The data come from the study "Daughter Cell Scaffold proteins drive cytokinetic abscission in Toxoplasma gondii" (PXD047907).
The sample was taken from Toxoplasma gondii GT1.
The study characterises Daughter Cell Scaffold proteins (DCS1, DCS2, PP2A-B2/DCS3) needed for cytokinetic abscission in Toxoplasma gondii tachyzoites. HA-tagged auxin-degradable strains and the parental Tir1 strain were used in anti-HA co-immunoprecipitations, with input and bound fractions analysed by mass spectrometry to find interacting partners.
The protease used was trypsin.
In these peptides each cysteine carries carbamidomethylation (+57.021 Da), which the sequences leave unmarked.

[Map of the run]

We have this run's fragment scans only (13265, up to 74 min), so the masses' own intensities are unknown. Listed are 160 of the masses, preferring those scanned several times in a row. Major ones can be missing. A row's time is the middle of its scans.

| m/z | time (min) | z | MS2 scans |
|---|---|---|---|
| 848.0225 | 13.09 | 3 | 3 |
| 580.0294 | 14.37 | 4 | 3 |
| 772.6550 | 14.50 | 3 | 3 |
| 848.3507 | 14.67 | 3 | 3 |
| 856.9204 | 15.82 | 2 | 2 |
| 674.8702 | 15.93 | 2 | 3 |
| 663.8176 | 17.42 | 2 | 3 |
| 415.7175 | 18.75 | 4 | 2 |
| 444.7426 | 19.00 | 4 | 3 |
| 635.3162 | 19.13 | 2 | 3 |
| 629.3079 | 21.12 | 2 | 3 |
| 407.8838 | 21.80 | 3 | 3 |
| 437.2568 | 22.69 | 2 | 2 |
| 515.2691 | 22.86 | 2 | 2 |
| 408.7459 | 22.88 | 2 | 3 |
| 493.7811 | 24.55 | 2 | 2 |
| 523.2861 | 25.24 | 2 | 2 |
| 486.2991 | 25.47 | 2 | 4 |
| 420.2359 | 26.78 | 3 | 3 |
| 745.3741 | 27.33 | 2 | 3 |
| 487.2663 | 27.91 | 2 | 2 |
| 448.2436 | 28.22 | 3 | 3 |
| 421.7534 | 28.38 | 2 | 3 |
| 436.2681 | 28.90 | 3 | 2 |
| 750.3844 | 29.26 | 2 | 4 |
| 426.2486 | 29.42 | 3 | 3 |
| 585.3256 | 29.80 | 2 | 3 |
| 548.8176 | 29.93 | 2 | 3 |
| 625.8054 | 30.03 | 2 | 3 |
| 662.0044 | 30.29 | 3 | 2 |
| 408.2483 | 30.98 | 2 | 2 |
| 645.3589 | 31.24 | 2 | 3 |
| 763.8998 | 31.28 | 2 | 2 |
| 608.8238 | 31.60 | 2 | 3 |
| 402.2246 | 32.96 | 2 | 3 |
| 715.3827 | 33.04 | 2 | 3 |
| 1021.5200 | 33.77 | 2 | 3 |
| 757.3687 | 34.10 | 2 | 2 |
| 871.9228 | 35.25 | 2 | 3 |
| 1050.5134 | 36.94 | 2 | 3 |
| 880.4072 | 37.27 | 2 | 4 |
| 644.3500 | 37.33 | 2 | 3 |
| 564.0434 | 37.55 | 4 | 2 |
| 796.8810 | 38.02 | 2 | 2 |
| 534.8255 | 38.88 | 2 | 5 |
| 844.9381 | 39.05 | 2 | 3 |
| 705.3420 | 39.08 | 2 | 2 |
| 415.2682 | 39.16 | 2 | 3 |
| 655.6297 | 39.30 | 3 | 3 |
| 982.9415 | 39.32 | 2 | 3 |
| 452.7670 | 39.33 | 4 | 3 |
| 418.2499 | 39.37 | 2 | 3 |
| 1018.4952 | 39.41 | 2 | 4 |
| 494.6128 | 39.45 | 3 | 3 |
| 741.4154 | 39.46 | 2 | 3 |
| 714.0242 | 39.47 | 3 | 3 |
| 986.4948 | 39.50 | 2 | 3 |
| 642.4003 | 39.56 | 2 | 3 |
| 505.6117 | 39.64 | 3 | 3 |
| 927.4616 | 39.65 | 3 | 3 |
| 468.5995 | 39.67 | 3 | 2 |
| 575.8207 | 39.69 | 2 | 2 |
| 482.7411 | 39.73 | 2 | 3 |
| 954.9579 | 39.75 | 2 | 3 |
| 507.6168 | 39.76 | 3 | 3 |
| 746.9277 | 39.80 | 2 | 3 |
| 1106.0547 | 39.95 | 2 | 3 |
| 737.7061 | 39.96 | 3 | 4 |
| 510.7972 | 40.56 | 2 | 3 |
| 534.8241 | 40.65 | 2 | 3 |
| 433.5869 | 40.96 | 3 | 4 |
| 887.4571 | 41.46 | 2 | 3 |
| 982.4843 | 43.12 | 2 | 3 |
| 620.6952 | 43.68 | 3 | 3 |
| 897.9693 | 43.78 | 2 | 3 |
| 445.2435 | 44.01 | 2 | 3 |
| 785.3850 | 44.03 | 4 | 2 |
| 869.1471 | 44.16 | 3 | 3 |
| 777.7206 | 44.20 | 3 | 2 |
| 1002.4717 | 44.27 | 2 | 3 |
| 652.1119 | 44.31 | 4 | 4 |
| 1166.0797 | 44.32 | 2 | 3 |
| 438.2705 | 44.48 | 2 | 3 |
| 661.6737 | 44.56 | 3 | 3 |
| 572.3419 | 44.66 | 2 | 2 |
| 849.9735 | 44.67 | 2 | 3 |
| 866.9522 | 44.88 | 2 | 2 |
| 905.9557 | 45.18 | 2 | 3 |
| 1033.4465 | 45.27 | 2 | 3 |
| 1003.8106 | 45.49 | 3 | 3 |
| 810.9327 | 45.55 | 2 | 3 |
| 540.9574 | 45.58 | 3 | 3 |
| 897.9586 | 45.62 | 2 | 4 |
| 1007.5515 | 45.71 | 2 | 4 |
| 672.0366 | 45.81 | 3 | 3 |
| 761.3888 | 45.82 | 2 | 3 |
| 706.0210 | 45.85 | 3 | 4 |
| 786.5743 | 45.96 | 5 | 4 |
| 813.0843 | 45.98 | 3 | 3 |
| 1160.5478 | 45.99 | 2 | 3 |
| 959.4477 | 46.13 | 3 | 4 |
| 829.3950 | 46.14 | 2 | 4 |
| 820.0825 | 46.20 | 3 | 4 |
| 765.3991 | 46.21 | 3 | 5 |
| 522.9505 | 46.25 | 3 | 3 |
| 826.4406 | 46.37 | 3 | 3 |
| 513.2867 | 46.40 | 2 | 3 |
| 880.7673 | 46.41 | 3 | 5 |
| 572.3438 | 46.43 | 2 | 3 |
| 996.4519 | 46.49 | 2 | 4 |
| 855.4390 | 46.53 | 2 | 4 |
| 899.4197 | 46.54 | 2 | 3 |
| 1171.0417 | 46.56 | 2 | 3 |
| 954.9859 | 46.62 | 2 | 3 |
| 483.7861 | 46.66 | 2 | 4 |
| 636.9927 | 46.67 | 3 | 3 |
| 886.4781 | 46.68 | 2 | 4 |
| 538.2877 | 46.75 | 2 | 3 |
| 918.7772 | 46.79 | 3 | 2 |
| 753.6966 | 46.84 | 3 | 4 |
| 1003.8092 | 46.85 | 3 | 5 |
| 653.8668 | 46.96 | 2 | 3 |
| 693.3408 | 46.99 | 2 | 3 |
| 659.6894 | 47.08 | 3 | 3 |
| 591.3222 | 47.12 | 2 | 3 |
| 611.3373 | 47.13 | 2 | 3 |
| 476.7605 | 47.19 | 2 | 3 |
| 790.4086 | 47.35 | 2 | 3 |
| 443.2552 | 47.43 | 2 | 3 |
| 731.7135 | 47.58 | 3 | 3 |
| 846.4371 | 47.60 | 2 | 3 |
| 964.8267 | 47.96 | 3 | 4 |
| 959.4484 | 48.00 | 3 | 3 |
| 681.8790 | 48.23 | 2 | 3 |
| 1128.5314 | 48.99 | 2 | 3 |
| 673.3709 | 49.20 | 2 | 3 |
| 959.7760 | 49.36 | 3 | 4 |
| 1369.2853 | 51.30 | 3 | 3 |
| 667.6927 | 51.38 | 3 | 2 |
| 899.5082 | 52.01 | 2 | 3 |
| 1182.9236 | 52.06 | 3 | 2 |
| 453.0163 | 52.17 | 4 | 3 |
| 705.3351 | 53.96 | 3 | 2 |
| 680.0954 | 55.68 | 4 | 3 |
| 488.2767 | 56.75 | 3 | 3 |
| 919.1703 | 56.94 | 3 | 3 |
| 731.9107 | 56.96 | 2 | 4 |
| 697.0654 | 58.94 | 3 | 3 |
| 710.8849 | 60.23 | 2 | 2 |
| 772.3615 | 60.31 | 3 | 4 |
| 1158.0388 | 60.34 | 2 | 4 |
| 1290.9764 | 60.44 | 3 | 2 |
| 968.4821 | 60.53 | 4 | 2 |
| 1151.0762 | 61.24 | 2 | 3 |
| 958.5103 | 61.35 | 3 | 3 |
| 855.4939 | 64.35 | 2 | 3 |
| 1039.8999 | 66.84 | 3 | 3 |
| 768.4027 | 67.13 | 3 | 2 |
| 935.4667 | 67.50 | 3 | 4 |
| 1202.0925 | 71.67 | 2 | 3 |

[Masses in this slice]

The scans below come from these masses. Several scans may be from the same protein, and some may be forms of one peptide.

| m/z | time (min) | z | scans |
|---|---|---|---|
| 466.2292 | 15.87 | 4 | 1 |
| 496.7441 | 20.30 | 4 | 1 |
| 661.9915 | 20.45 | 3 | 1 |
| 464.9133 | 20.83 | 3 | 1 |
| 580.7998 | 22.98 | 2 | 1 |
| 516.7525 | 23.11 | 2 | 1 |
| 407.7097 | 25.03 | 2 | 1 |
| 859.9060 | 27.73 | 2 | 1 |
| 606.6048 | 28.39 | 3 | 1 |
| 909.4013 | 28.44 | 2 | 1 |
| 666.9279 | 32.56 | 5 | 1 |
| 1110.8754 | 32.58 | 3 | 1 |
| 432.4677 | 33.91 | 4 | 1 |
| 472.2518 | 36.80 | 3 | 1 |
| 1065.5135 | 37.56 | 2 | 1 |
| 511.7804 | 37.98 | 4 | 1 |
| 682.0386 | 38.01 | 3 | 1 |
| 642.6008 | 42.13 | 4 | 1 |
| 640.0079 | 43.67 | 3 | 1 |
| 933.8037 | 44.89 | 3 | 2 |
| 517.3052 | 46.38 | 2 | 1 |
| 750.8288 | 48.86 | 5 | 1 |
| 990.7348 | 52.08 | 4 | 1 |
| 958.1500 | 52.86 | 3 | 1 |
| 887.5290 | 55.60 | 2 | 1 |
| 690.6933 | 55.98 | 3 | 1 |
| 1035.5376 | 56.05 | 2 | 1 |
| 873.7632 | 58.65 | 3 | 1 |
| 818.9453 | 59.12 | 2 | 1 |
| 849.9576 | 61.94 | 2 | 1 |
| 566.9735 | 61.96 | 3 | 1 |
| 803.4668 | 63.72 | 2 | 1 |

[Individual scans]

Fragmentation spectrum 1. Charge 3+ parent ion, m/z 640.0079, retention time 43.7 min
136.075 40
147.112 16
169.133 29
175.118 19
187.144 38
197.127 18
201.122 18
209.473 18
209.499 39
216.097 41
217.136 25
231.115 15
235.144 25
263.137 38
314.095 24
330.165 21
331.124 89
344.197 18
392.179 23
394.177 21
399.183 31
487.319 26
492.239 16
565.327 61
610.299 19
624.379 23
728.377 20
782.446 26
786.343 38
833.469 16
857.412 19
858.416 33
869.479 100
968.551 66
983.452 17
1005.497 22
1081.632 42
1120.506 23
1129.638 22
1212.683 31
What each peak is: 136.075 [immonium Y] | 147.112 [y1] | 216.097 [b2] | 231.115 [int(VM)] | 235.144 [int(YV-28)] | 263.137 [int(YV)] | 314.095 [b3-17] | 331.124 [b3] | 344.197 [int(VML)] | 392.179 [int(DIY)] | 394.177 [int(YVM)] | 487.319 [y5] | 624.379 [y6] | 782.446 [y8] | 869.479 [y9] | 968.551 [y10] | 1081.632 [y11] | 1212.683 [y12]
Peptide call: TNDIYVMLVSSAHGVALK
Conf.: 99%

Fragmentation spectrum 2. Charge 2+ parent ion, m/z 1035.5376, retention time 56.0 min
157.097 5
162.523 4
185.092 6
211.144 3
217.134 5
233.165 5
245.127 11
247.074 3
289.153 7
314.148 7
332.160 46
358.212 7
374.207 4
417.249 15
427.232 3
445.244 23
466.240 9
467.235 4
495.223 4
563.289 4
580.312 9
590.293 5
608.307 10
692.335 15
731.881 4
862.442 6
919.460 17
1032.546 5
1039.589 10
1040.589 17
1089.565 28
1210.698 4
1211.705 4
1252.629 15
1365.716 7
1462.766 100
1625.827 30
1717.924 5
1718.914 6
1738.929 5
What each peak is: 157.097 [a2] | 185.092 [b2] | 211.144 [int(PL)] | 217.134 [int(PF-28)] | 245.127 [int(PF)] | 314.148 [b3-18] | 332.160 [b3] | 358.212 [int(PFI)] | 374.207 [int(IYP)] | 417.249 [a4] | 427.232 [b4-18] | 445.244 [b4] | 466.240 [y4] | 580.312 [a5] | 590.293 [b5-18] | 608.307 [b5] | 692.335 [y6] | 731.881 [y14(2+)] | 862.442 [y8] | 919.460 [y9] | 1032.546 [y10] | 1089.565 [y11] | 1252.629 [y12] | 1365.716 [y13] | 1462.766 [y14] | 1625.827 [y15]
Peptide call: SPFIYPLYGLGGLPEGFSR
Conf.: 99%

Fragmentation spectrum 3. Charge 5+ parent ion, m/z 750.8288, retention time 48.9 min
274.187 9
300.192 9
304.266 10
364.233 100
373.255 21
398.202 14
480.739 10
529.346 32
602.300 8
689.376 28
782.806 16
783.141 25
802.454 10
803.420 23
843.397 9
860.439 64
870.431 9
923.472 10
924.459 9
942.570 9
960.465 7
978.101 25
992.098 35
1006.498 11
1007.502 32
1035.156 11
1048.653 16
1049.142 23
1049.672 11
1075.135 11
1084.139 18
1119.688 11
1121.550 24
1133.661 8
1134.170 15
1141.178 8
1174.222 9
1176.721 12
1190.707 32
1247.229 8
What each peak is: 274.187 [y2] | 364.233 [b3] | 373.255 [y3] | 398.202 [int(PSVN)] | 529.346 [y5] | 602.300 [y11-17(2+)] | 689.376 [y6] | 782.806 [b22(3+)] | 783.141 [b22(3+) 13C] | 803.420 [y7] | 860.439 [y8] | 923.472 [y18(2+)] | 1007.502 [y9] | 1121.550 [y10]
Peptide call: LHLPIGLFIRPLAPIRPGSPTVPSVNFGNCGVVVR
Conf.: 90%

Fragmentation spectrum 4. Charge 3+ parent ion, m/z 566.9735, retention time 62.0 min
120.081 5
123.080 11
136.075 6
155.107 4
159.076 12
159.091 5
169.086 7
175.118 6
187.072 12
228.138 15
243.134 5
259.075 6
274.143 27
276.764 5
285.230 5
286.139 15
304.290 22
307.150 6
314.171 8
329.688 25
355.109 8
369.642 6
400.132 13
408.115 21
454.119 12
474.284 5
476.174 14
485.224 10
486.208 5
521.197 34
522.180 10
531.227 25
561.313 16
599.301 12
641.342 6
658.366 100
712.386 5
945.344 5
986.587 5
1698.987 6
What each peak is: 159.076 [a2] | 159.091 [immonium W] | 175.118 [y1] | 187.072 [b2] | 243.134 [int(LE)] | 286.139 [b3] | 314.171 [int(LEA)] | 329.688 [y5(2+)] | 474.284 [y3] | 561.313 [y4] | 599.301 [b6] | 641.342 [y5-17] | 658.366 [y5] | 712.386 [b7]
Peptide call: DAVLEALDTIPSLWR
Conf.: 99%

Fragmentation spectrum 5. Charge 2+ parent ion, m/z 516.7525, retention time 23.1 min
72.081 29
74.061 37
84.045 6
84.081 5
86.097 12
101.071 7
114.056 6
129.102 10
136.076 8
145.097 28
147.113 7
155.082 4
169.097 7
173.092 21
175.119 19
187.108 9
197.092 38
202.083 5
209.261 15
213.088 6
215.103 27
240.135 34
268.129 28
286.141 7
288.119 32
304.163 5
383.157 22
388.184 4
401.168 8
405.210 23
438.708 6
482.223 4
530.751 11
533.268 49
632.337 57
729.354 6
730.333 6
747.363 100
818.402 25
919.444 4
What each peak is: 72.081 [immonium V] | 74.061 [immonium T] | 84.045 [immonium E-18] | 101.071 [immonium Q] | 114.056 [b1] | 145.097 [int(TA-28)] | 155.082 [int(TA-18)] | 173.092 [int(TA)] | 175.119 [y1] | 187.108 [a2] | 197.092 [b2-18] | 215.103 [b2] | 268.129 [b3-18] | 286.141 [b3] | 288.119 [int(TAD)] | 304.163 [y2] | 383.157 [b4-18] | 388.184 [y3-17] | 401.168 [b4] | 405.210 [y3] | 482.223 [b5-18] | 533.268 [y4] | 632.337 [y5] | 730.333 [y6-17] | 747.363 [y6] | 818.402 [y7] | 919.444 [y8]
Peptide call: (ac)-ATADVQTER
Conf.: 99%

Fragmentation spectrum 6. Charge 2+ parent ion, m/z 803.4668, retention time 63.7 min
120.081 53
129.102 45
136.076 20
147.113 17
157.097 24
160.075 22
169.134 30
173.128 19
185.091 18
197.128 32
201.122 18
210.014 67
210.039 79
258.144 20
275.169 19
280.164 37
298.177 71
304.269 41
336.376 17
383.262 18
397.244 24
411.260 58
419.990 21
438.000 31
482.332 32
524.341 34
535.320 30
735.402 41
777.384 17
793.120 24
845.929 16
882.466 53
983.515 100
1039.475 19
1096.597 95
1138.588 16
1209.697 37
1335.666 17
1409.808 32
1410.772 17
What each peak is: 120.081 [immonium F] | 129.102 [y1-18] | 147.113 [y1] | 157.097 [int(PS-28)] | 169.134 [a2] | 173.128 [int(SL-28)] | 185.091 [int(PS)] | 197.128 [b2] | 201.122 [int(SL)] | 258.144 [y2-17] | 275.169 [y2] | 280.164 [int(PSL-18)] | 298.177 [int(PSL)] | 397.244 [b4] | 411.260 [int(PSLL)] | 524.341 [int(PSLLL)] | 535.320 [y4] | 735.402 [y6] | 882.466 [y7] | 983.515 [y8] | 1096.597 [y9] | 1209.697 [y10] | 1409.808 [y12]
Peptide call: VPSLLLTFAEFLQK
Conf.: 99%

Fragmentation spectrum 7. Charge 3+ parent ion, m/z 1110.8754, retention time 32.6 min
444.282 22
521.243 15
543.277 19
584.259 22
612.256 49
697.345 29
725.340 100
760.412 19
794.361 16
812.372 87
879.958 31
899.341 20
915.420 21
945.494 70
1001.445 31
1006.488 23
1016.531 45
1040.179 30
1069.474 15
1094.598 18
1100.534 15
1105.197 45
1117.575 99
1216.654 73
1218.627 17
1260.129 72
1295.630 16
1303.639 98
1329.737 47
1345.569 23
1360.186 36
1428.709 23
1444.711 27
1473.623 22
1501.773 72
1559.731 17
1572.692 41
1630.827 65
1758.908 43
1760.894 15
What each peak is: 444.282 [y4] | 584.259 [a5] | 612.256 [b5] | 697.345 [a6] | 725.340 [b6] | 760.412 [y6] | 794.361 [b7-18] | 812.372 [b7] | 879.958 [y16(2+)] | 915.420 [b15(2+)] | 945.494 [y8] | 1001.445 [b17(2+)] | 1016.531 [y9] | 1105.197 [p-17(3+)] | 1117.575 [y10] | 1216.654 [y11] | 1260.129 [y22(2+)] | 1303.639 [y23(2+)] | 1329.737 [y12] | 1345.569 [b11] | 1360.186 [y24(2+)] | 1428.709 [y25(2+)] | 1473.623 [b12] | 1501.773 [y14] | 1572.692 [b13] | 1630.827 [y15] | 1758.908 [y16]
Peptide call: NVTCHLSPCFEQVKEGDIVTAGQCRPLSK
Conf.: 99%

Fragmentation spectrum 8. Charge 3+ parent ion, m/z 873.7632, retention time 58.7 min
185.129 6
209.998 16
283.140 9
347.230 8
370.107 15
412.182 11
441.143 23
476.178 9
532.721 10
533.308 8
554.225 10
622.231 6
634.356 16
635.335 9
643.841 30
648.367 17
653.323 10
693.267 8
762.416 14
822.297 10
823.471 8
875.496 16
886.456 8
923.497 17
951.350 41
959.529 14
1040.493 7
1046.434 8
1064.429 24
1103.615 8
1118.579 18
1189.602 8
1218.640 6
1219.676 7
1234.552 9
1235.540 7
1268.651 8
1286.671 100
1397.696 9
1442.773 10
What each peak is: 283.140 [int(PAN)] | 347.230 [y3] | 412.182 [int(PANE)] | 533.308 [y4] | 622.231 [b5] | 634.356 [y5] | 635.335 [y11-17(2+)] | 643.841 [y11(2+)] | 653.323 [int(PANELQ)] | 693.267 [b6] | 762.416 [y6] | 822.297 [b7] | 875.496 [y7] | 951.350 [b8] | 1046.434 [b9-18] | 1064.429 [b9] | 1118.579 [y9] | 1189.602 [y10] | 1234.552 [b11] | 1268.651 [y11-18] | 1286.671 [y11] | 1442.773 [y13]
Peptide call: CFADQAEELLGVPANELQTWSLK
Conf.: 99%

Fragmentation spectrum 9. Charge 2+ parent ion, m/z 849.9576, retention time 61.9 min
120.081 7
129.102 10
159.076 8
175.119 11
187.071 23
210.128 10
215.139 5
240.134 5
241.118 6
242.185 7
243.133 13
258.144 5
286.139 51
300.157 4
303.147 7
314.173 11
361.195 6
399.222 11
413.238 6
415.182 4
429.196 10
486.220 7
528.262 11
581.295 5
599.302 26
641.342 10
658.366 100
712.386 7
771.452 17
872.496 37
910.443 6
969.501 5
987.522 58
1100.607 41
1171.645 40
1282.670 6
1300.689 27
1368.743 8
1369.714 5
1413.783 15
Same neutral mass as scan 4, at another charge and at about the same time. Shared peaks include that scan's b2, b3, b6, b7, y1 and y5.
What each peak is: 159.076 [a2] | 175.119 [y1] | 187.071 [b2] | 215.139 [int(TI)] | 243.133 [int(LE)] | 258.144 [a3] | 286.139 [b3] | 300.157 [int(ALD)] | 314.173 [int(LEA)] | 361.195 [y2] | 399.222 [b4] | 413.238 [int(AVLE)] | 429.196 [int(EALD)] | 528.262 [b5] | 581.295 [b6-18] | 599.302 [b6] | 641.342 [y5-17] | 658.366 [y5] | 712.386 [b7] | 771.452 [y6] | 872.496 [y7] | 910.443 [b9-18] | 987.522 [y8] | 1100.607 [y9] | 1171.645 [y10] | 1282.670 [y11-18] | 1300.689 [y11] | 1413.783 [y12]
Peptide call: DAVLEALDTIPSLWR
Conf.: 99%

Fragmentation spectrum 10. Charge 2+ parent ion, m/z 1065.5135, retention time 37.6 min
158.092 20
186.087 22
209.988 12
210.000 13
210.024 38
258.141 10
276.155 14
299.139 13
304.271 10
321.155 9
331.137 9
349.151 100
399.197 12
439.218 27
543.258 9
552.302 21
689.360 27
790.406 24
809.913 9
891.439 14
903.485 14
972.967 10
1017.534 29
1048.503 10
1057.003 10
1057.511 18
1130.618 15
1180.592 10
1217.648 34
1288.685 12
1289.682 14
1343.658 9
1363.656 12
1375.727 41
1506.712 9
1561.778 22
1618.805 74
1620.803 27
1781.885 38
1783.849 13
What each peak is: 158.092 [a2] | 186.087 [b2] | 258.141 [y2-18] | 276.155 [y2] | 321.155 [a3] | 331.137 [b3-18] | 349.151 [b3] | 439.218 [y3] | 543.258 [int(HLYE)] | 552.302 [y4] | 689.360 [y5] | 790.406 [y6] | 809.913 [y15(2+)] | 891.439 [y16(2+)] | 903.485 [y7] | 972.967 [y17(2+)] | 1017.534 [y8] | 1057.003 [p-17(2+)] | 1057.511 [p-17(2+) 13C] | 1130.618 [y9] | 1217.648 [y10] | 1288.685 [y11] | 1289.682 [y11 13C] | 1375.727 [y12] | 1561.778 [y14] | 1618.805 [y15]
Peptide call: NAYYGGESASLNLTHLYEK
Conf.: 99%

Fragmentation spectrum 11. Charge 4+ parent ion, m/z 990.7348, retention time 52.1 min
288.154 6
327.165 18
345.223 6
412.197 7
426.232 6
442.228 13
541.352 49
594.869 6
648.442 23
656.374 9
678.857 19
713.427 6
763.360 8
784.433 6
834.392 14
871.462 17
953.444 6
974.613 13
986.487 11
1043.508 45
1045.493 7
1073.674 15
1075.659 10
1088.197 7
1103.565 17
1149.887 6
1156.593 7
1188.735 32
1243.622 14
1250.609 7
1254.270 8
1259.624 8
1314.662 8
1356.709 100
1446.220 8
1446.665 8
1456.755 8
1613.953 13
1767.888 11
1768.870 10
What each peak is: 288.154 [b3] | 345.223 [y3] | 412.197 [int(PQW)] | 426.232 [int(ISPQ)] | 541.352 [y5] | 656.374 [y6] | 784.433 [y7] | 871.462 [y8] | 986.487 [y9] | 1043.508 [y10] | 1149.887 [y33(3+)] | 1156.593 [y11] | 1243.622 [y12] | 1314.662 [y13] | 1456.755 [y15] | 1767.888 [y18]
Peptide call: SISPQWLASVFGAHSLDCVHPDVAAASIGDSQDPVGLR
Conf.: 90%

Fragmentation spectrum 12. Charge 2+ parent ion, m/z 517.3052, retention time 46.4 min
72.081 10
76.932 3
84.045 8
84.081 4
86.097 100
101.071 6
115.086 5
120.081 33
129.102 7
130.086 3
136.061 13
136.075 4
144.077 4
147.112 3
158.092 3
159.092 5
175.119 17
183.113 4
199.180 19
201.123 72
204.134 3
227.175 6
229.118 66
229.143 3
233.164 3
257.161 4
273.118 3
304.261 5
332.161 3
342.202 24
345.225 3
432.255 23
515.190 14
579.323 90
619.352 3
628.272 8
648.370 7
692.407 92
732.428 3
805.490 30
What each peak is: 72.081 [immonium V] | 86.097 [immonium L/I] | 120.081 [immonium F] | 158.092 [y1-17] | 175.119 [y1] | 199.180 [int(LI-28)] | 201.123 [a2] | 227.175 [int(LI)] | 229.118 [b2] | 257.161 [y2-17] | 342.202 [b3] | 345.225 [y3] | 432.255 [y4] | 579.323 [y5] | 692.407 [y6] | 805.490 [y7]
Peptide call: DLIIFSAVR
Conf.: 99%

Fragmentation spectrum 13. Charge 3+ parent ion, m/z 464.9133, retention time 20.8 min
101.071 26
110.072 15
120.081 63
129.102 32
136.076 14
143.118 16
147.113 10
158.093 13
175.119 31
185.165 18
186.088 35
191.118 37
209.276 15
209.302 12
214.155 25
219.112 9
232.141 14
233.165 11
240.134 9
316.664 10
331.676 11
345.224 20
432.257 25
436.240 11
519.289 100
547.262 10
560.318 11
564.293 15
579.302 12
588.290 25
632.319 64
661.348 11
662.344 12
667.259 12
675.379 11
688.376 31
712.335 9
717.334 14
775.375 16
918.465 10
What each peak is: 101.071 [immonium Q] | 120.081 [immonium F] | 158.093 [y1-17] | 175.119 [y1] | 191.118 [a2] | 219.112 [b2] | 232.141 [y2] | 345.224 [y3] | 432.257 [y4] | 519.289 [y5] | 579.302 [y11-17(2+)] | 661.348 [y12(2+)] | 675.379 [y7] | 775.375 [b7] | 918.465 [y9]
Peptide call: AFQKQDGVSSLGR
Conf.: 99%

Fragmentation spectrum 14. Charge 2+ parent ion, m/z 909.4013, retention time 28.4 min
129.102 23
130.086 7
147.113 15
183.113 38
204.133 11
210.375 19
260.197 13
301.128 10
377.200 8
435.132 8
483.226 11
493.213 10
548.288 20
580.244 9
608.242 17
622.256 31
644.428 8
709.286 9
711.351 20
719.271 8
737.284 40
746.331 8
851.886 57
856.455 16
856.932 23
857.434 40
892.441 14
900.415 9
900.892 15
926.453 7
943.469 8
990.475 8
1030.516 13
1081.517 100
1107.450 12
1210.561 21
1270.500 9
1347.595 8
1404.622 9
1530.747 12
What each peak is: 129.102 [y1-18] | 130.086 [y1-17] | 147.113 [y1] | 260.197 [y2] | 493.213 [int(PNSGH)] | 548.288 [y4] | 580.244 [a6] | 608.242 [b6] | 622.256 [int(PNSGHE)] | 709.286 [a7] | 711.351 [y5] | 719.271 [b7-18] | 737.284 [b7] | 746.331 [y12(2+)] | 851.886 [y14(2+)] | 900.892 [p-17(2+)] | 1081.517 [y8] | 1107.450 [b10] | 1210.561 [y9]
Peptide call: DPNSGHEPCIYCQLK
Conf.: 99%

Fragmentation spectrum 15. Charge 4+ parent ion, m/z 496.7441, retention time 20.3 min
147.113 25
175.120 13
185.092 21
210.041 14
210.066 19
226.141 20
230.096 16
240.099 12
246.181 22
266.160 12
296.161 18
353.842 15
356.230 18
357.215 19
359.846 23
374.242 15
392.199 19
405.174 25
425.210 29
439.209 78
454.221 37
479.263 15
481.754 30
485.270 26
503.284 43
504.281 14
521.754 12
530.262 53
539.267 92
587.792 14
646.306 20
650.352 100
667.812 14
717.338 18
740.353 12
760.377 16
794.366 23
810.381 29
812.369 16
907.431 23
What each peak is: 147.113 [y1] | 185.092 [int(SP)] | 246.181 [y2] | 266.160 [b2] | 356.230 [y3-18] | 357.215 [y3-17] | 359.846 [b9(3+)] | 374.242 [y3] | 392.199 [b10(3+)] | 405.174 [int(FEQ)] | 439.209 [b7(2+)] | 454.221 [y7(2+)] | 485.270 [y4-18] | 503.284 [y4] | 530.262 [b9-18(2+)] | 539.267 [b9(2+)] | 587.792 [b10(2+)] | 650.352 [y5] | 667.812 [b11(2+)] | 740.353 [b6] | 794.366 [y13-17(2+)] | 810.381 [y6] | 907.431 [y7]
Peptide call: HKNVTCHLSPCFEQVK
Conf.: 99%

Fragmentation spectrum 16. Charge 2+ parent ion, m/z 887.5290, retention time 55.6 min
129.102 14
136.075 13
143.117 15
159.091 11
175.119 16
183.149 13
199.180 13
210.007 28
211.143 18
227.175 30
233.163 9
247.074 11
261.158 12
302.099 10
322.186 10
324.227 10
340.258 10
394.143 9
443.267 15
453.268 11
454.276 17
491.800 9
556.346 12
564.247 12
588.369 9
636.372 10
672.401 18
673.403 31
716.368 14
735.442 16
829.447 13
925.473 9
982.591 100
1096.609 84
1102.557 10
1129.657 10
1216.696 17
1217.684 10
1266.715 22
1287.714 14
What each peak is: 129.102 [y1-18] | 199.180 [a2] | 227.175 [b2] | 340.258 [b3] | 443.267 [y9(2+)] | 491.800 [y10(2+)] | 588.369 [y6] | 982.591 [y10] | 1129.657 [y11] | 1216.696 [y12] | 1287.714 [y13]
Peptide call: ILLFASFPPTVGALVTK
Conf.: 99%

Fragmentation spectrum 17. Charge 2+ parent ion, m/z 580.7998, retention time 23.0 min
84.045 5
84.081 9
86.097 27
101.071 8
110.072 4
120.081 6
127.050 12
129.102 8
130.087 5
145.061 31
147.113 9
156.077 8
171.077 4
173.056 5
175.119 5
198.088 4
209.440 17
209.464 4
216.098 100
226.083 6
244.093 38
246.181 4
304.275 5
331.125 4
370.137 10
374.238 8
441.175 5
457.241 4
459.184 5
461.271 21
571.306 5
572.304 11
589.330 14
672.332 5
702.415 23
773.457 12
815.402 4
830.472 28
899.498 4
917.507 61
What each peak is: none made
Peptide call: unknown

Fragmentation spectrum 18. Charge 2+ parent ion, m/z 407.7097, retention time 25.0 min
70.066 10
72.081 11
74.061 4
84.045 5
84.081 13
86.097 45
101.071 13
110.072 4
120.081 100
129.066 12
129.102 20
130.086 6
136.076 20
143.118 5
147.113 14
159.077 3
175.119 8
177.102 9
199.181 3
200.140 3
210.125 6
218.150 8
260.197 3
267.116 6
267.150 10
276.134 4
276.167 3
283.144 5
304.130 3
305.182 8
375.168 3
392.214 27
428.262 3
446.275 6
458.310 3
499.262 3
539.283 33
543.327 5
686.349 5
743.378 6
What each peak is: 84.081 [immonium K-17] | 101.071 [a2] | 120.081 [immonium F] | 129.066 [b2] | 129.102 [y1-18] | 130.086 [y1-17] | 147.113 [y1] | 159.077 [int(SA)] | 200.140 [y2-18] | 218.150 [y2] | 276.134 [b3] | 305.182 [y3] | 392.214 [y4] | 539.283 [y5] | 686.349 [y6] | 743.378 [y7]
Peptide call: AGFFSSAK
Conf.: 99%

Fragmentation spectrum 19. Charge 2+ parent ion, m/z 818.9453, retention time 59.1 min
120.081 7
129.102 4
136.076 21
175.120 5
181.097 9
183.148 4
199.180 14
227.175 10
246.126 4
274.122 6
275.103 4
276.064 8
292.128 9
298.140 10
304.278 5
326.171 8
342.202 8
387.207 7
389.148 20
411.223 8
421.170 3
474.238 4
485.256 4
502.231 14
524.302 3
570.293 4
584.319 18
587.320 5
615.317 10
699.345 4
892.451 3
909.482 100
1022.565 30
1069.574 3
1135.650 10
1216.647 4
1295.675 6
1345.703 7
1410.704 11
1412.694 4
What each peak is: 120.081 [immonium F] | 136.076 [immonium Y] | 175.120 [y1] | 199.180 [a2] | 227.175 [b2] | 246.126 [int(CL-28)] | 274.122 [int(CL)] | 276.064 [int(DC)] | 326.171 [int(PLD)] | 342.202 [b3] | 387.207 [int(CLL)] | 389.148 [int(LDC)] | 474.238 [a4] | 502.231 [b4] | 584.319 [y4] | 587.320 [a5] | 615.317 [b5] | 699.345 [y5] | 892.451 [y7-17] | 909.482 [y7] | 1022.565 [y8] | 1135.650 [y9] | 1295.675 [y10] | 1410.704 [y11]
Peptide call: LLDCLLPLDVYFR
Conf.: 99%

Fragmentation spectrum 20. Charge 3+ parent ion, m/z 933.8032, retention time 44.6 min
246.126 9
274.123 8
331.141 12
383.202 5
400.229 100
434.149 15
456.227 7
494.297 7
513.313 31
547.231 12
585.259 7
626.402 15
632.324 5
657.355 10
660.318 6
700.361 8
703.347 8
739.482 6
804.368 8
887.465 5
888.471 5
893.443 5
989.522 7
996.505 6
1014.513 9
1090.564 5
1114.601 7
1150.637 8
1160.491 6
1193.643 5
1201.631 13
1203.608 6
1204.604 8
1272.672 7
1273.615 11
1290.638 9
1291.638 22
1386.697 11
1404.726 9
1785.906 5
What each peak is: 246.126 [a2] | 274.123 [b2] | 383.202 [y3-17] | 400.229 [y3] | 434.149 [b3] | 513.313 [y4] | 547.231 [b4] | 585.259 [int(PNTSNA)] | 626.402 [y5] | 632.324 [a5] | 660.318 [b5] | 739.482 [y6] | 804.368 [b7] | 893.443 [y16(2+)] | 989.522 [y18-18(2+)] | 996.505 [b9-18] | 1014.513 [b9] | 1114.601 [y9] | 1201.631 [y10] | 1272.672 [y11] | 1386.697 [y12] | 1785.906 [y16]
Peptide call: CICILGSPIPNTSNASSCQIIIPQR
Conf.: 99%

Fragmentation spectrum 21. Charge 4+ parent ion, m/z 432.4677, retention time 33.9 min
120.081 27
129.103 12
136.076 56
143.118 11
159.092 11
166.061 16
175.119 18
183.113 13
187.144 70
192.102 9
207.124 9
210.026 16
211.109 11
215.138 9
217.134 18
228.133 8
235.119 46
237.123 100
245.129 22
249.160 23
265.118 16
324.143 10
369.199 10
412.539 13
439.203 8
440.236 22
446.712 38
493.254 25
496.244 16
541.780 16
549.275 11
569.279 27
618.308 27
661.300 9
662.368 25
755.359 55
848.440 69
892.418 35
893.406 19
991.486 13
What each peak is: 120.081 [immonium F] | 136.076 [immonium Y] | 159.092 [immonium W] | 175.119 [y1] | 217.134 [int(PF-28)] | 228.133 [int(IN)] | 237.123 [a2] | 245.129 [int(PF)] | 265.118 [b2] | 324.143 [int(HW)] | 369.199 [y3] | 412.539 [y10(3+)] | 440.236 [y4] | 446.712 [y7(2+)] | 496.244 [y8(2+)] | 569.279 [y5] | 618.308 [y10(2+)] | 755.359 [y6] | 892.418 [y7] | 991.486 [y8]
Peptide call: TYINPFVHWEAHGR
Conf.: 99%

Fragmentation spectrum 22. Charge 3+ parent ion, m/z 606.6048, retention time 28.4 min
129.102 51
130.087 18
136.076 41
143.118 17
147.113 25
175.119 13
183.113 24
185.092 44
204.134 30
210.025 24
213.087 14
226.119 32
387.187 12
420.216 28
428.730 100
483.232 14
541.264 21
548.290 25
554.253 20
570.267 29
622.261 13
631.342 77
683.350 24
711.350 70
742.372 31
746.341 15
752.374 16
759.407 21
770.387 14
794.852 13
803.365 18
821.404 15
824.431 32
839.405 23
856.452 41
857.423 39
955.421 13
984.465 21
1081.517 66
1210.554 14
Same neutral mass as scan 14, in a different charge state and at about the same time. Shared peaks include scan 14's y1, y4, y5, y8, y9 and y12(2+).
What each peak is: 129.102 [y1-18] | 130.087 [y1-17] | 136.076 [immonium Y] | 147.113 [y1] | 185.092 [a2] | 213.087 [b2] | 541.264 [y8(2+)] | 548.290 [y4] | 622.261 [int(PNSGHE)] | 711.350 [y5] | 746.341 [y12(2+)] | 794.852 [y13-17(2+)] | 803.365 [y13(2+)] | 824.431 [y6] | 984.465 [y7] | 1081.517 [y8] | 1210.554 [y9]
Peptide call: DPNSGHEPCIYCQLK
Conf.: 99%

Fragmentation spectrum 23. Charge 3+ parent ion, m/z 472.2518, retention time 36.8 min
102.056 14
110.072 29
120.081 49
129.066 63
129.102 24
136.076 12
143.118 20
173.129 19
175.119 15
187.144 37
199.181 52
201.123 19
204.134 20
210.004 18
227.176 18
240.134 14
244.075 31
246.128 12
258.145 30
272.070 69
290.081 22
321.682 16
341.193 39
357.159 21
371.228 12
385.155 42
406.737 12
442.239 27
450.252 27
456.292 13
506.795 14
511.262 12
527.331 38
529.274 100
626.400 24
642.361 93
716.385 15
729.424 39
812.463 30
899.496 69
What each peak is: 102.056 [a1] | 110.072 [immonium H] | 129.102 [y1-18] | 173.129 [int(LS-28)] | 199.181 [int(IL-28)] | 201.123 [int(LS)] | 204.134 [y2] | 227.176 [int(IL)] | 240.134 [int(LSG-18)] | 258.145 [int(LSG)] | 272.070 [b2-18] | 290.081 [b2] | 321.682 [y6(2+)] | 341.193 [y3] | 371.228 [int(ILSG)] | 385.155 [b3-18] | 406.737 [y8(2+)] | 442.239 [y4] | 450.252 [y9(2+)] | 506.795 [y10(2+)] | 511.262 [y5-18] | 529.274 [y5] | 642.361 [y6] | 812.463 [y8] | 899.496 [y9]
Peptide call: ECILSGLLSTHGK
Conf.: 99%

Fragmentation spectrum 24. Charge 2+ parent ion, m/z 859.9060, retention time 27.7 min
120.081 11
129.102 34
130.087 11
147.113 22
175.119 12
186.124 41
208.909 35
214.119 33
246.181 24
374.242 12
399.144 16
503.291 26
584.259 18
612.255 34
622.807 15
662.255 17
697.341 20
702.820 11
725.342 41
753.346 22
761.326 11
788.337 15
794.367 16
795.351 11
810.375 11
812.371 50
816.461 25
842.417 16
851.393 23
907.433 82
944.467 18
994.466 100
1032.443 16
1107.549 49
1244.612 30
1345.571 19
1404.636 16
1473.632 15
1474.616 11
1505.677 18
Relative to scan 15, this peptide measures about 265.15 Da lighter. Shared peaks include scan 15's y1, y2, y3, y6 and y7.
What each peak is: 120.081 [immonium F] | 129.102 [y1-18] | 130.087 [y1-17] | 147.113 [y1] | 186.124 [a2] | 214.119 [b2] | 246.181 [y2] | 374.242 [y3] | 399.144 [int(TCH)] | 584.259 [a5] | 612.255 [b5] | 622.807 [y10(2+)] | 662.255 [int(PCFEQ)] | 697.341 [a6] | 702.820 [y11(2+)] | 725.342 [b6] | 753.346 [y12(2+)] | 761.326 [int(PCFEQV)] | 794.367 [b7-18] | 795.351 [b7-17] | 810.375 [y6] | 812.371 [b7] | 851.393 [p-17(2+)] | 907.433 [y7] | 994.466 [y8] | 1107.549 [y9] | 1244.612 [y10] | 1345.571 [b11] | 1404.636 [y11] | 1473.632 [b12] | 1505.677 [y12]
Peptide call: NVTCHLSPCFEQVK
Conf.: 99%

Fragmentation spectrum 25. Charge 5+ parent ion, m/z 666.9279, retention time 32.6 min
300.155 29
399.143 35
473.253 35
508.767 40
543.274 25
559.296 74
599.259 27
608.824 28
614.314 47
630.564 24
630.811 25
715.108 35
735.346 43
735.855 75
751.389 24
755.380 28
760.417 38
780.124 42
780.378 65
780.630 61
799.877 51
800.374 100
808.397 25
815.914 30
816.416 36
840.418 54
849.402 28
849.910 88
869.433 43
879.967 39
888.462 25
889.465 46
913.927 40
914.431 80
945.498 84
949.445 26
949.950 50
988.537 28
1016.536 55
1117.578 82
Same neutral mass as scan 7, at another charge and at about the same time. Shared peaks include scan 7's y6, y8, y9, y10 and y16(2+).
What each peak is: 399.143 [int(TCH)] | 473.253 [y8(2+)] | 508.767 [y9(2+)] | 559.296 [y10(2+)] | 608.824 [y11(2+)] | 751.389 [y14(2+)] | 760.417 [y6] | 815.914 [y15(2+)] | 816.416 [y15(2+) 13C] | 840.418 [y22(3+)] | 869.433 [y23(3+)] | 879.967 [y16(2+)] | 888.462 [y7] | 945.498 [y8] | 1016.536 [y9] | 1117.578 [y10]
Peptide call: NVTCHLSPCFEQVKEGDIVTAGQCRPLSK
Conf.: 90%

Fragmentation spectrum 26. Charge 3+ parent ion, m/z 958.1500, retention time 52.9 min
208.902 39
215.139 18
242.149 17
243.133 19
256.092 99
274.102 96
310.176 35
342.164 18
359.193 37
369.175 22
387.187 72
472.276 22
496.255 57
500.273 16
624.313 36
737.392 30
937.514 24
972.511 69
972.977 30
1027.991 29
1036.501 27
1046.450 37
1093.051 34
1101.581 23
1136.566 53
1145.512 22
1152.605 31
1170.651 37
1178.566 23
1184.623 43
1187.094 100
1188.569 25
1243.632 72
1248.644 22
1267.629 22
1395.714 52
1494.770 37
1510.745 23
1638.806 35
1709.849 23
What each peak is: 215.139 [int(LT)] | 242.149 [int(LQ)] | 243.133 [int(EI)] | 256.092 [b3-18] | 274.102 [b3] | 310.176 [y2] | 359.193 [a4] | 369.175 [b4-18] | 387.187 [b4] | 472.276 [a5] | 496.255 [y3] | 500.273 [b5] | 624.313 [y4] | 737.392 [y5] | 937.514 [y7] | 1027.991 [y18-17(2+)] | 1036.501 [y18(2+)] | 1093.051 [y19(2+)] | 1136.566 [y20(2+)] | 1152.605 [y9] | 1178.566 [y21-17(2+)] | 1187.094 [y21(2+)] | 1243.632 [y22(2+)] | 1267.629 [y10] | 1395.714 [y11] | 1510.745 [y12] | 1638.806 [y14] | 1709.849 [y15]
Peptide call: GSEILTSLQSFAGADKDSQSLLQWYK
Conf.: 99%

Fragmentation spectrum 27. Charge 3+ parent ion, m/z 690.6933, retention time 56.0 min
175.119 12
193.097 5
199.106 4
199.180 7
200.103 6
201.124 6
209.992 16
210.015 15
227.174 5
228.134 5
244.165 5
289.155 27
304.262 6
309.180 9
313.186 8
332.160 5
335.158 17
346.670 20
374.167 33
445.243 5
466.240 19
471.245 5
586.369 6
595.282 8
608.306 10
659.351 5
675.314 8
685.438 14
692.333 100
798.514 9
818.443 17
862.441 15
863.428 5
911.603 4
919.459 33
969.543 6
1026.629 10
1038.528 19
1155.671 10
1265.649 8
Same neutral mass as scan 2, at another charge and at about the same time. Shared peaks include that scan's b3, b4, b5, y4, y6, y8 and y9.
What each peak is: 175.119 [y1] | 228.134 [int(GLG)] | 332.160 [b3] | 346.670 [y6(2+)] | 445.243 [b4] | 466.240 [y4] | 595.282 [y5] | 608.306 [b5] | 675.314 [y6-17] | 692.333 [y6] | 818.443 [b7] | 862.441 [y8] | 919.459 [y9] | 1038.528 [b9] | 1265.649 [b12]
Peptide call: SPFIYPLYGLGGLPEGFSR
Conf.: 99%
Likely also present: LLEDLIVQGLLR, charge 2, m/z 691.42; its peaks: 227.174 [b2] | 471.245 [b4] | 586.369 [y5] | 685.438 [y6] | 798.514 [y7] | 911.603 [y8] | 1026.629 [y9] | 1155.671 [y10]

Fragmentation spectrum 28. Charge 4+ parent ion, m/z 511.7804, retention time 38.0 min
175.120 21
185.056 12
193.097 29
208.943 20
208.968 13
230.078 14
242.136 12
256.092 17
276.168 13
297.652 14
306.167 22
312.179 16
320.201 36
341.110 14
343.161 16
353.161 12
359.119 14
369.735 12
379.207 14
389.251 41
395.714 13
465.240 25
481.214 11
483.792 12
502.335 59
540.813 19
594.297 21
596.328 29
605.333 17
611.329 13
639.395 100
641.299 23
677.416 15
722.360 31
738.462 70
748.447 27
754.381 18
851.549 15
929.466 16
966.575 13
What each peak is: 175.120 [y1] | 230.078 [int(ND)] | 276.168 [y2] | 297.652 [b5(2+)] | 320.201 [y5(2+)] | 341.110 [int(END-18)] | 343.161 [int(NDI)] | 359.119 [int(END)] | 369.735 [y6(2+)] | 379.207 [b3] | 389.251 [y3] | 481.214 [int(QHSQ)] | 483.792 [y8(2+)] | 502.335 [y4] | 540.813 [y9(2+)] | 594.297 [b5] | 596.328 [y10-18(2+)] | 605.333 [y10(2+)] | 639.395 [y5] | 722.360 [b6] | 738.462 [y6] | 851.549 [y7] | 966.575 [y8]
Peptide call: LQHSQQLENDIVHIITR
Conf.: 99%

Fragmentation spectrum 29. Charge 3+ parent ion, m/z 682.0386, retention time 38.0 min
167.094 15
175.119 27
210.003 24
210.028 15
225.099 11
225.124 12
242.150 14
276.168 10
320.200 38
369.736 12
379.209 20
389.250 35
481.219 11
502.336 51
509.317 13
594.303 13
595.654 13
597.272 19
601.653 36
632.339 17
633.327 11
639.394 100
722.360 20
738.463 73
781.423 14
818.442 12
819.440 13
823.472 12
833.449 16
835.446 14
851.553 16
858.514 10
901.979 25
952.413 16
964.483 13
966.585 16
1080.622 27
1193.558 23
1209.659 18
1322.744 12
The same neutral mass as scan 28, in a different charge state and at about the same time. The peaks in common include that scan's y3, y4, y5, y5(2+), y6, y6(2+), y7 and y8.
What each peak is: 175.119 [y1] | 225.099 [int(HS)] | 225.124 [b2-17] | 242.150 [b2] | 276.168 [y2] | 320.200 [y5(2+)] | 369.736 [y6(2+)] | 379.209 [b3] | 389.250 [y3] | 481.219 [int(QHSQ)] | 502.336 [y4] | 594.303 [b5] | 601.653 [y15(3+)] | 639.394 [y5] | 722.360 [b6] | 738.463 [y6] | 781.423 [y13-17(2+)] | 833.449 [y14(2+)] | 835.446 [b7] | 851.553 [y7] | 901.979 [y15(2+)] | 964.483 [b8] | 966.585 [y8] | 1080.622 [y9] | 1193.558 [b10] | 1209.659 [y10] | 1322.744 [y11]
Peptide call: LQHSQQLENDIVHIITR
Conf.: 99%

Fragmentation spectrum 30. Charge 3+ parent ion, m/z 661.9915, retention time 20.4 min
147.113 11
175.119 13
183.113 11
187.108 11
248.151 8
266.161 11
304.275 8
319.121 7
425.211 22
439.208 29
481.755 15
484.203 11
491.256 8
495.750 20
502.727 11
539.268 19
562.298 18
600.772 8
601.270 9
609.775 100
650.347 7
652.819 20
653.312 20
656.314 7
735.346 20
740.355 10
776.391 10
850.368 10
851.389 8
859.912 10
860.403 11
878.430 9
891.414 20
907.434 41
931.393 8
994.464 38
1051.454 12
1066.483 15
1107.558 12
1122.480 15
Same neutral mass as scan 15, in a different charge state and at about the same time. Shared peaks include that scan's b2, b6, b7(2+), b9(2+), y1, y5 and y7.
What each peak is: 147.113 [y1] | 248.151 [b2-18] | 266.161 [b2] | 439.208 [b7(2+)] | 495.750 [b8(2+)] | 539.268 [b9(2+)] | 650.347 [y5] | 656.314 [p-17(3+)] | 740.355 [b6] | 851.389 [y14-17(2+)] | 859.912 [y14(2+)] | 907.434 [y7] | 994.464 [y8] | 1107.558 [y9]
Peptide call: HKNVTCHLSPCFEQVK
Conf.: 90%

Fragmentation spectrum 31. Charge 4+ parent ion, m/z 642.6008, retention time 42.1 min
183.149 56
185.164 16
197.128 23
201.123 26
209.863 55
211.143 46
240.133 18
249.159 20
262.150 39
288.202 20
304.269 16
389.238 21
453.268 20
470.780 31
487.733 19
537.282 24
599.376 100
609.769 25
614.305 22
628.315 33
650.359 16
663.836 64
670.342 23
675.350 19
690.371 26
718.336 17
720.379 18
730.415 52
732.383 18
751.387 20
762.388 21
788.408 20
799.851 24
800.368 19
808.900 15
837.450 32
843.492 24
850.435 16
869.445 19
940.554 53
What each peak is: 249.159 [a2] | 389.238 [y3] | 453.268 [int(PLLE)] | 470.780 [y8(2+)] | 599.376 [y5] | 628.315 [b11(2+)] | 663.836 [b12(2+)] | 720.379 [b13(2+)] | 730.415 [y6] | 762.388 [b14-17(2+)] | 843.492 [y7] | 940.554 [y8]
Peptide call: YIHKVPATDTEALTSPLMPLLEK
Conf.: 90%

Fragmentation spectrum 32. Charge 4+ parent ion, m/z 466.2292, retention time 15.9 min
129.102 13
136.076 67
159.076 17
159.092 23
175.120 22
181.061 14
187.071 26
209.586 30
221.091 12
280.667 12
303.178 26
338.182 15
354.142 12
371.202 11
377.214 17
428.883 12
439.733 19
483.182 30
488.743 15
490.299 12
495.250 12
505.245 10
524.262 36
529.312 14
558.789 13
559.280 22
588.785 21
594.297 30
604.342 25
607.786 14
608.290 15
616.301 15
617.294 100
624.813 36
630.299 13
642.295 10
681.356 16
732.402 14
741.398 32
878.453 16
What each peak is: 175.120 [y1] | 354.142 [b4-18] | 371.202 [y6(2+)] | 377.214 [y3] | 439.733 [y7(2+)] | 483.182 [b5-18] | 490.299 [y4] | 495.250 [y8-17(2+)] | 558.789 [y9-18(2+)] | 559.280 [y9-17(2+)] | 604.342 [y5] | 616.301 [y10-17(2+)] | 624.813 [y10(2+)] | 681.356 [y11(2+)] | 741.398 [y6] | 878.453 [y7]
Peptide call: QDAGEINQQHHNLTTR
Conf.: 99%

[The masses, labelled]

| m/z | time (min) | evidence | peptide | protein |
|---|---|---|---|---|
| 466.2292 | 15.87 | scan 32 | QDAGEINQQHHNLTTR | AAA family protein (S7UKM4) |
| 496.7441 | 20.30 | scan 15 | HKNVTCHLSPCFEQVK | Small ribosomal subunit protein uS17 (A0A125YQR5) |
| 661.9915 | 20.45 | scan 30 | HKNVTCHLSPCFEQVK | Small ribosomal subunit protein uS17 (A0A125YQR5) |
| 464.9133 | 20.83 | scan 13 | AFQKQDGVSSLGR | Small ribosomal subunit protein uS17 (A0A125YQR5) |
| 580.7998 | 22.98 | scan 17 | unassigned | - |
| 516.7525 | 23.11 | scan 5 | (ac)-ATADVQTER | Small ribosomal subunit protein uS17 (A0A125YQR5) |
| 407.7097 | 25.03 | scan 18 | AGFFSSAK | Rab GDP dissociation inhibitor (A0A125YTR7) |
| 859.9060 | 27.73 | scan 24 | NVTCHLSPCFEQVK | Small ribosomal subunit protein uS17 (A0A125YQR5) |
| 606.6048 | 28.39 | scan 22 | DPNSGHEPCIYCQLK | Nucleotide-sensitive chloride conductance regulator (ICln) protein (S7UFY1) |
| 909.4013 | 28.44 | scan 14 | DPNSGHEPCIYCQLK | Nucleotide-sensitive chloride conductance regulator (ICln) protein (S7UFY1) |
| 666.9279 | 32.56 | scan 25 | NVTCHLSPCFEQVKEGDIVTAGQCRPLSK | Small ribosomal subunit protein uS17 (A0A125YQR5) |
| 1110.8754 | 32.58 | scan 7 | NVTCHLSPCFEQVKEGDIVTAGQCRPLSK | Small ribosomal subunit protein uS17 (A0A125YQR5) |
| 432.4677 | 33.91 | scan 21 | TYINPFVHWEAHGR | Putative transport protein Sec24 (A0A125YZT0) |
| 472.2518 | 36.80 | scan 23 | ECILSGLLSTHGK | Rab GDP dissociation inhibitor (A0A125YTR7) |
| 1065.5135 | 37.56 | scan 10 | NAYYGGESASLNLTHLYEK | Rab GDP dissociation inhibitor (A0A125YTR7) |
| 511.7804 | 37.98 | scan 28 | LQHSQQLENDIVHIITR | Putative transport protein Sec24 (A0A125YZT0) |
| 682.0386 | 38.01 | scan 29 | LQHSQQLENDIVHIITR | Putative transport protein Sec24 (A0A125YZT0) |
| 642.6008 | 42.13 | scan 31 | YIHKVPATDTEALTSPLMPLLEK | Rab GDP dissociation inhibitor (A0A125YTR7) |
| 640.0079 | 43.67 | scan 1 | TNDIYVMLVSSAHGVALK | Rab GDP dissociation inhibitor (A0A125YTR7) |
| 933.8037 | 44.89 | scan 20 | CICILGSPIPNTSNASSCQIIIPQR | Rab GDP dissociation inhibitor (A0A125YTR7) |
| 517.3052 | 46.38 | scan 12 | DLIIFSAVR | AAA family protein (S7UKM4) |
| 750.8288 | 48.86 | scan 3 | LHLPIGLFIRPLAPIRPGSPTVPSVNFGNCGVVVR | Putative transport protein Sec24 (A0A125YZT0) |
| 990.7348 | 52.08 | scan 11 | SISPQWLASVFGAHSLDCVHPDVAAASIGDSQDPVGLR | Putative transport protein Sec24 (A0A125YZT0) |
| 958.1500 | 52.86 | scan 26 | GSEILTSLQSFAGADKDSQSLLQWYK | OB-fold nucleic acid binding domain-containing protein (S7W3V1) |
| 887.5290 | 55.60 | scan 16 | ILLFASFPPTVGALVTK | Putative transport protein Sec24 (A0A125YZT0) |
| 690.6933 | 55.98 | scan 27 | SPFIYPLYGLGGLPEGFSR | Rab GDP dissociation inhibitor (A0A125YTR7) |
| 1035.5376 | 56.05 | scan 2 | SPFIYPLYGLGGLPEGFSR | Rab GDP dissociation inhibitor (A0A125YTR7) |
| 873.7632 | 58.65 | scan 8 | CFADQAEELLGVPANELQTWSLK | OB-fold nucleic acid binding domain-containing protein (S7W3V1) |
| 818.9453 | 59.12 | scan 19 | LLDCLLPLDVYFR | OB-fold nucleic acid binding domain-containing protein (S7W3V1) |
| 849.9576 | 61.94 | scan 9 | DAVLEALDTIPSLWR | Putative transport protein Sec24 (A0A125YZT0) |
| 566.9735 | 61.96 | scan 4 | DAVLEALDTIPSLWR | Putative transport protein Sec24 (A0A125YZT0) |
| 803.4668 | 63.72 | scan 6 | VPSLLLTFAEFLQK | Putative transport protein Sec24 (A0A125YZT0) |

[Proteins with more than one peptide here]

- Scans 1, 2, 10, 18, 20, 23, 27 and 31: 7 peptides of Rab GDP dissociation inhibitor (TGGT1_202380, A0A125YTR7). These scans cover residues 16-28, 36-54, 115-145, 230-248, 313-337 and 342-359 of its 456 residues.
- Scans 3, 4, 6, 9, 11, 16, 21, 28 and 29: 7 peptides of Putative transport protein Sec24 (TGGT1_277000, A0A125YZT0). These scans cover residues 196-230, 236-249, 410-424, 451-467, 582-598, 897-934 and 975-988 of its 1019 residues.
- Scans 5, 7, 13, 15, 24, 25 and 30: 5 peptides of Small ribosomal subunit protein uS17 (TGGT1_226970, A0A125YQR5). These scans cover residues 2-23 and 106-136 of its 161 residues.
- Scans 8, 19 and 26: 3 peptides of OB-fold nucleic acid binding domain-containing protein (TGGT1_203170, S7W3V1). These scans cover residues 445-470, 607-629 and 634-646 of its 726 residues.
- Scans 12 and 32: 2 peptides of AAA family protein (TGGT1_211690, S7UKM4). These scans cover residues 500-515 and 1361-1369 of its 1538 residues.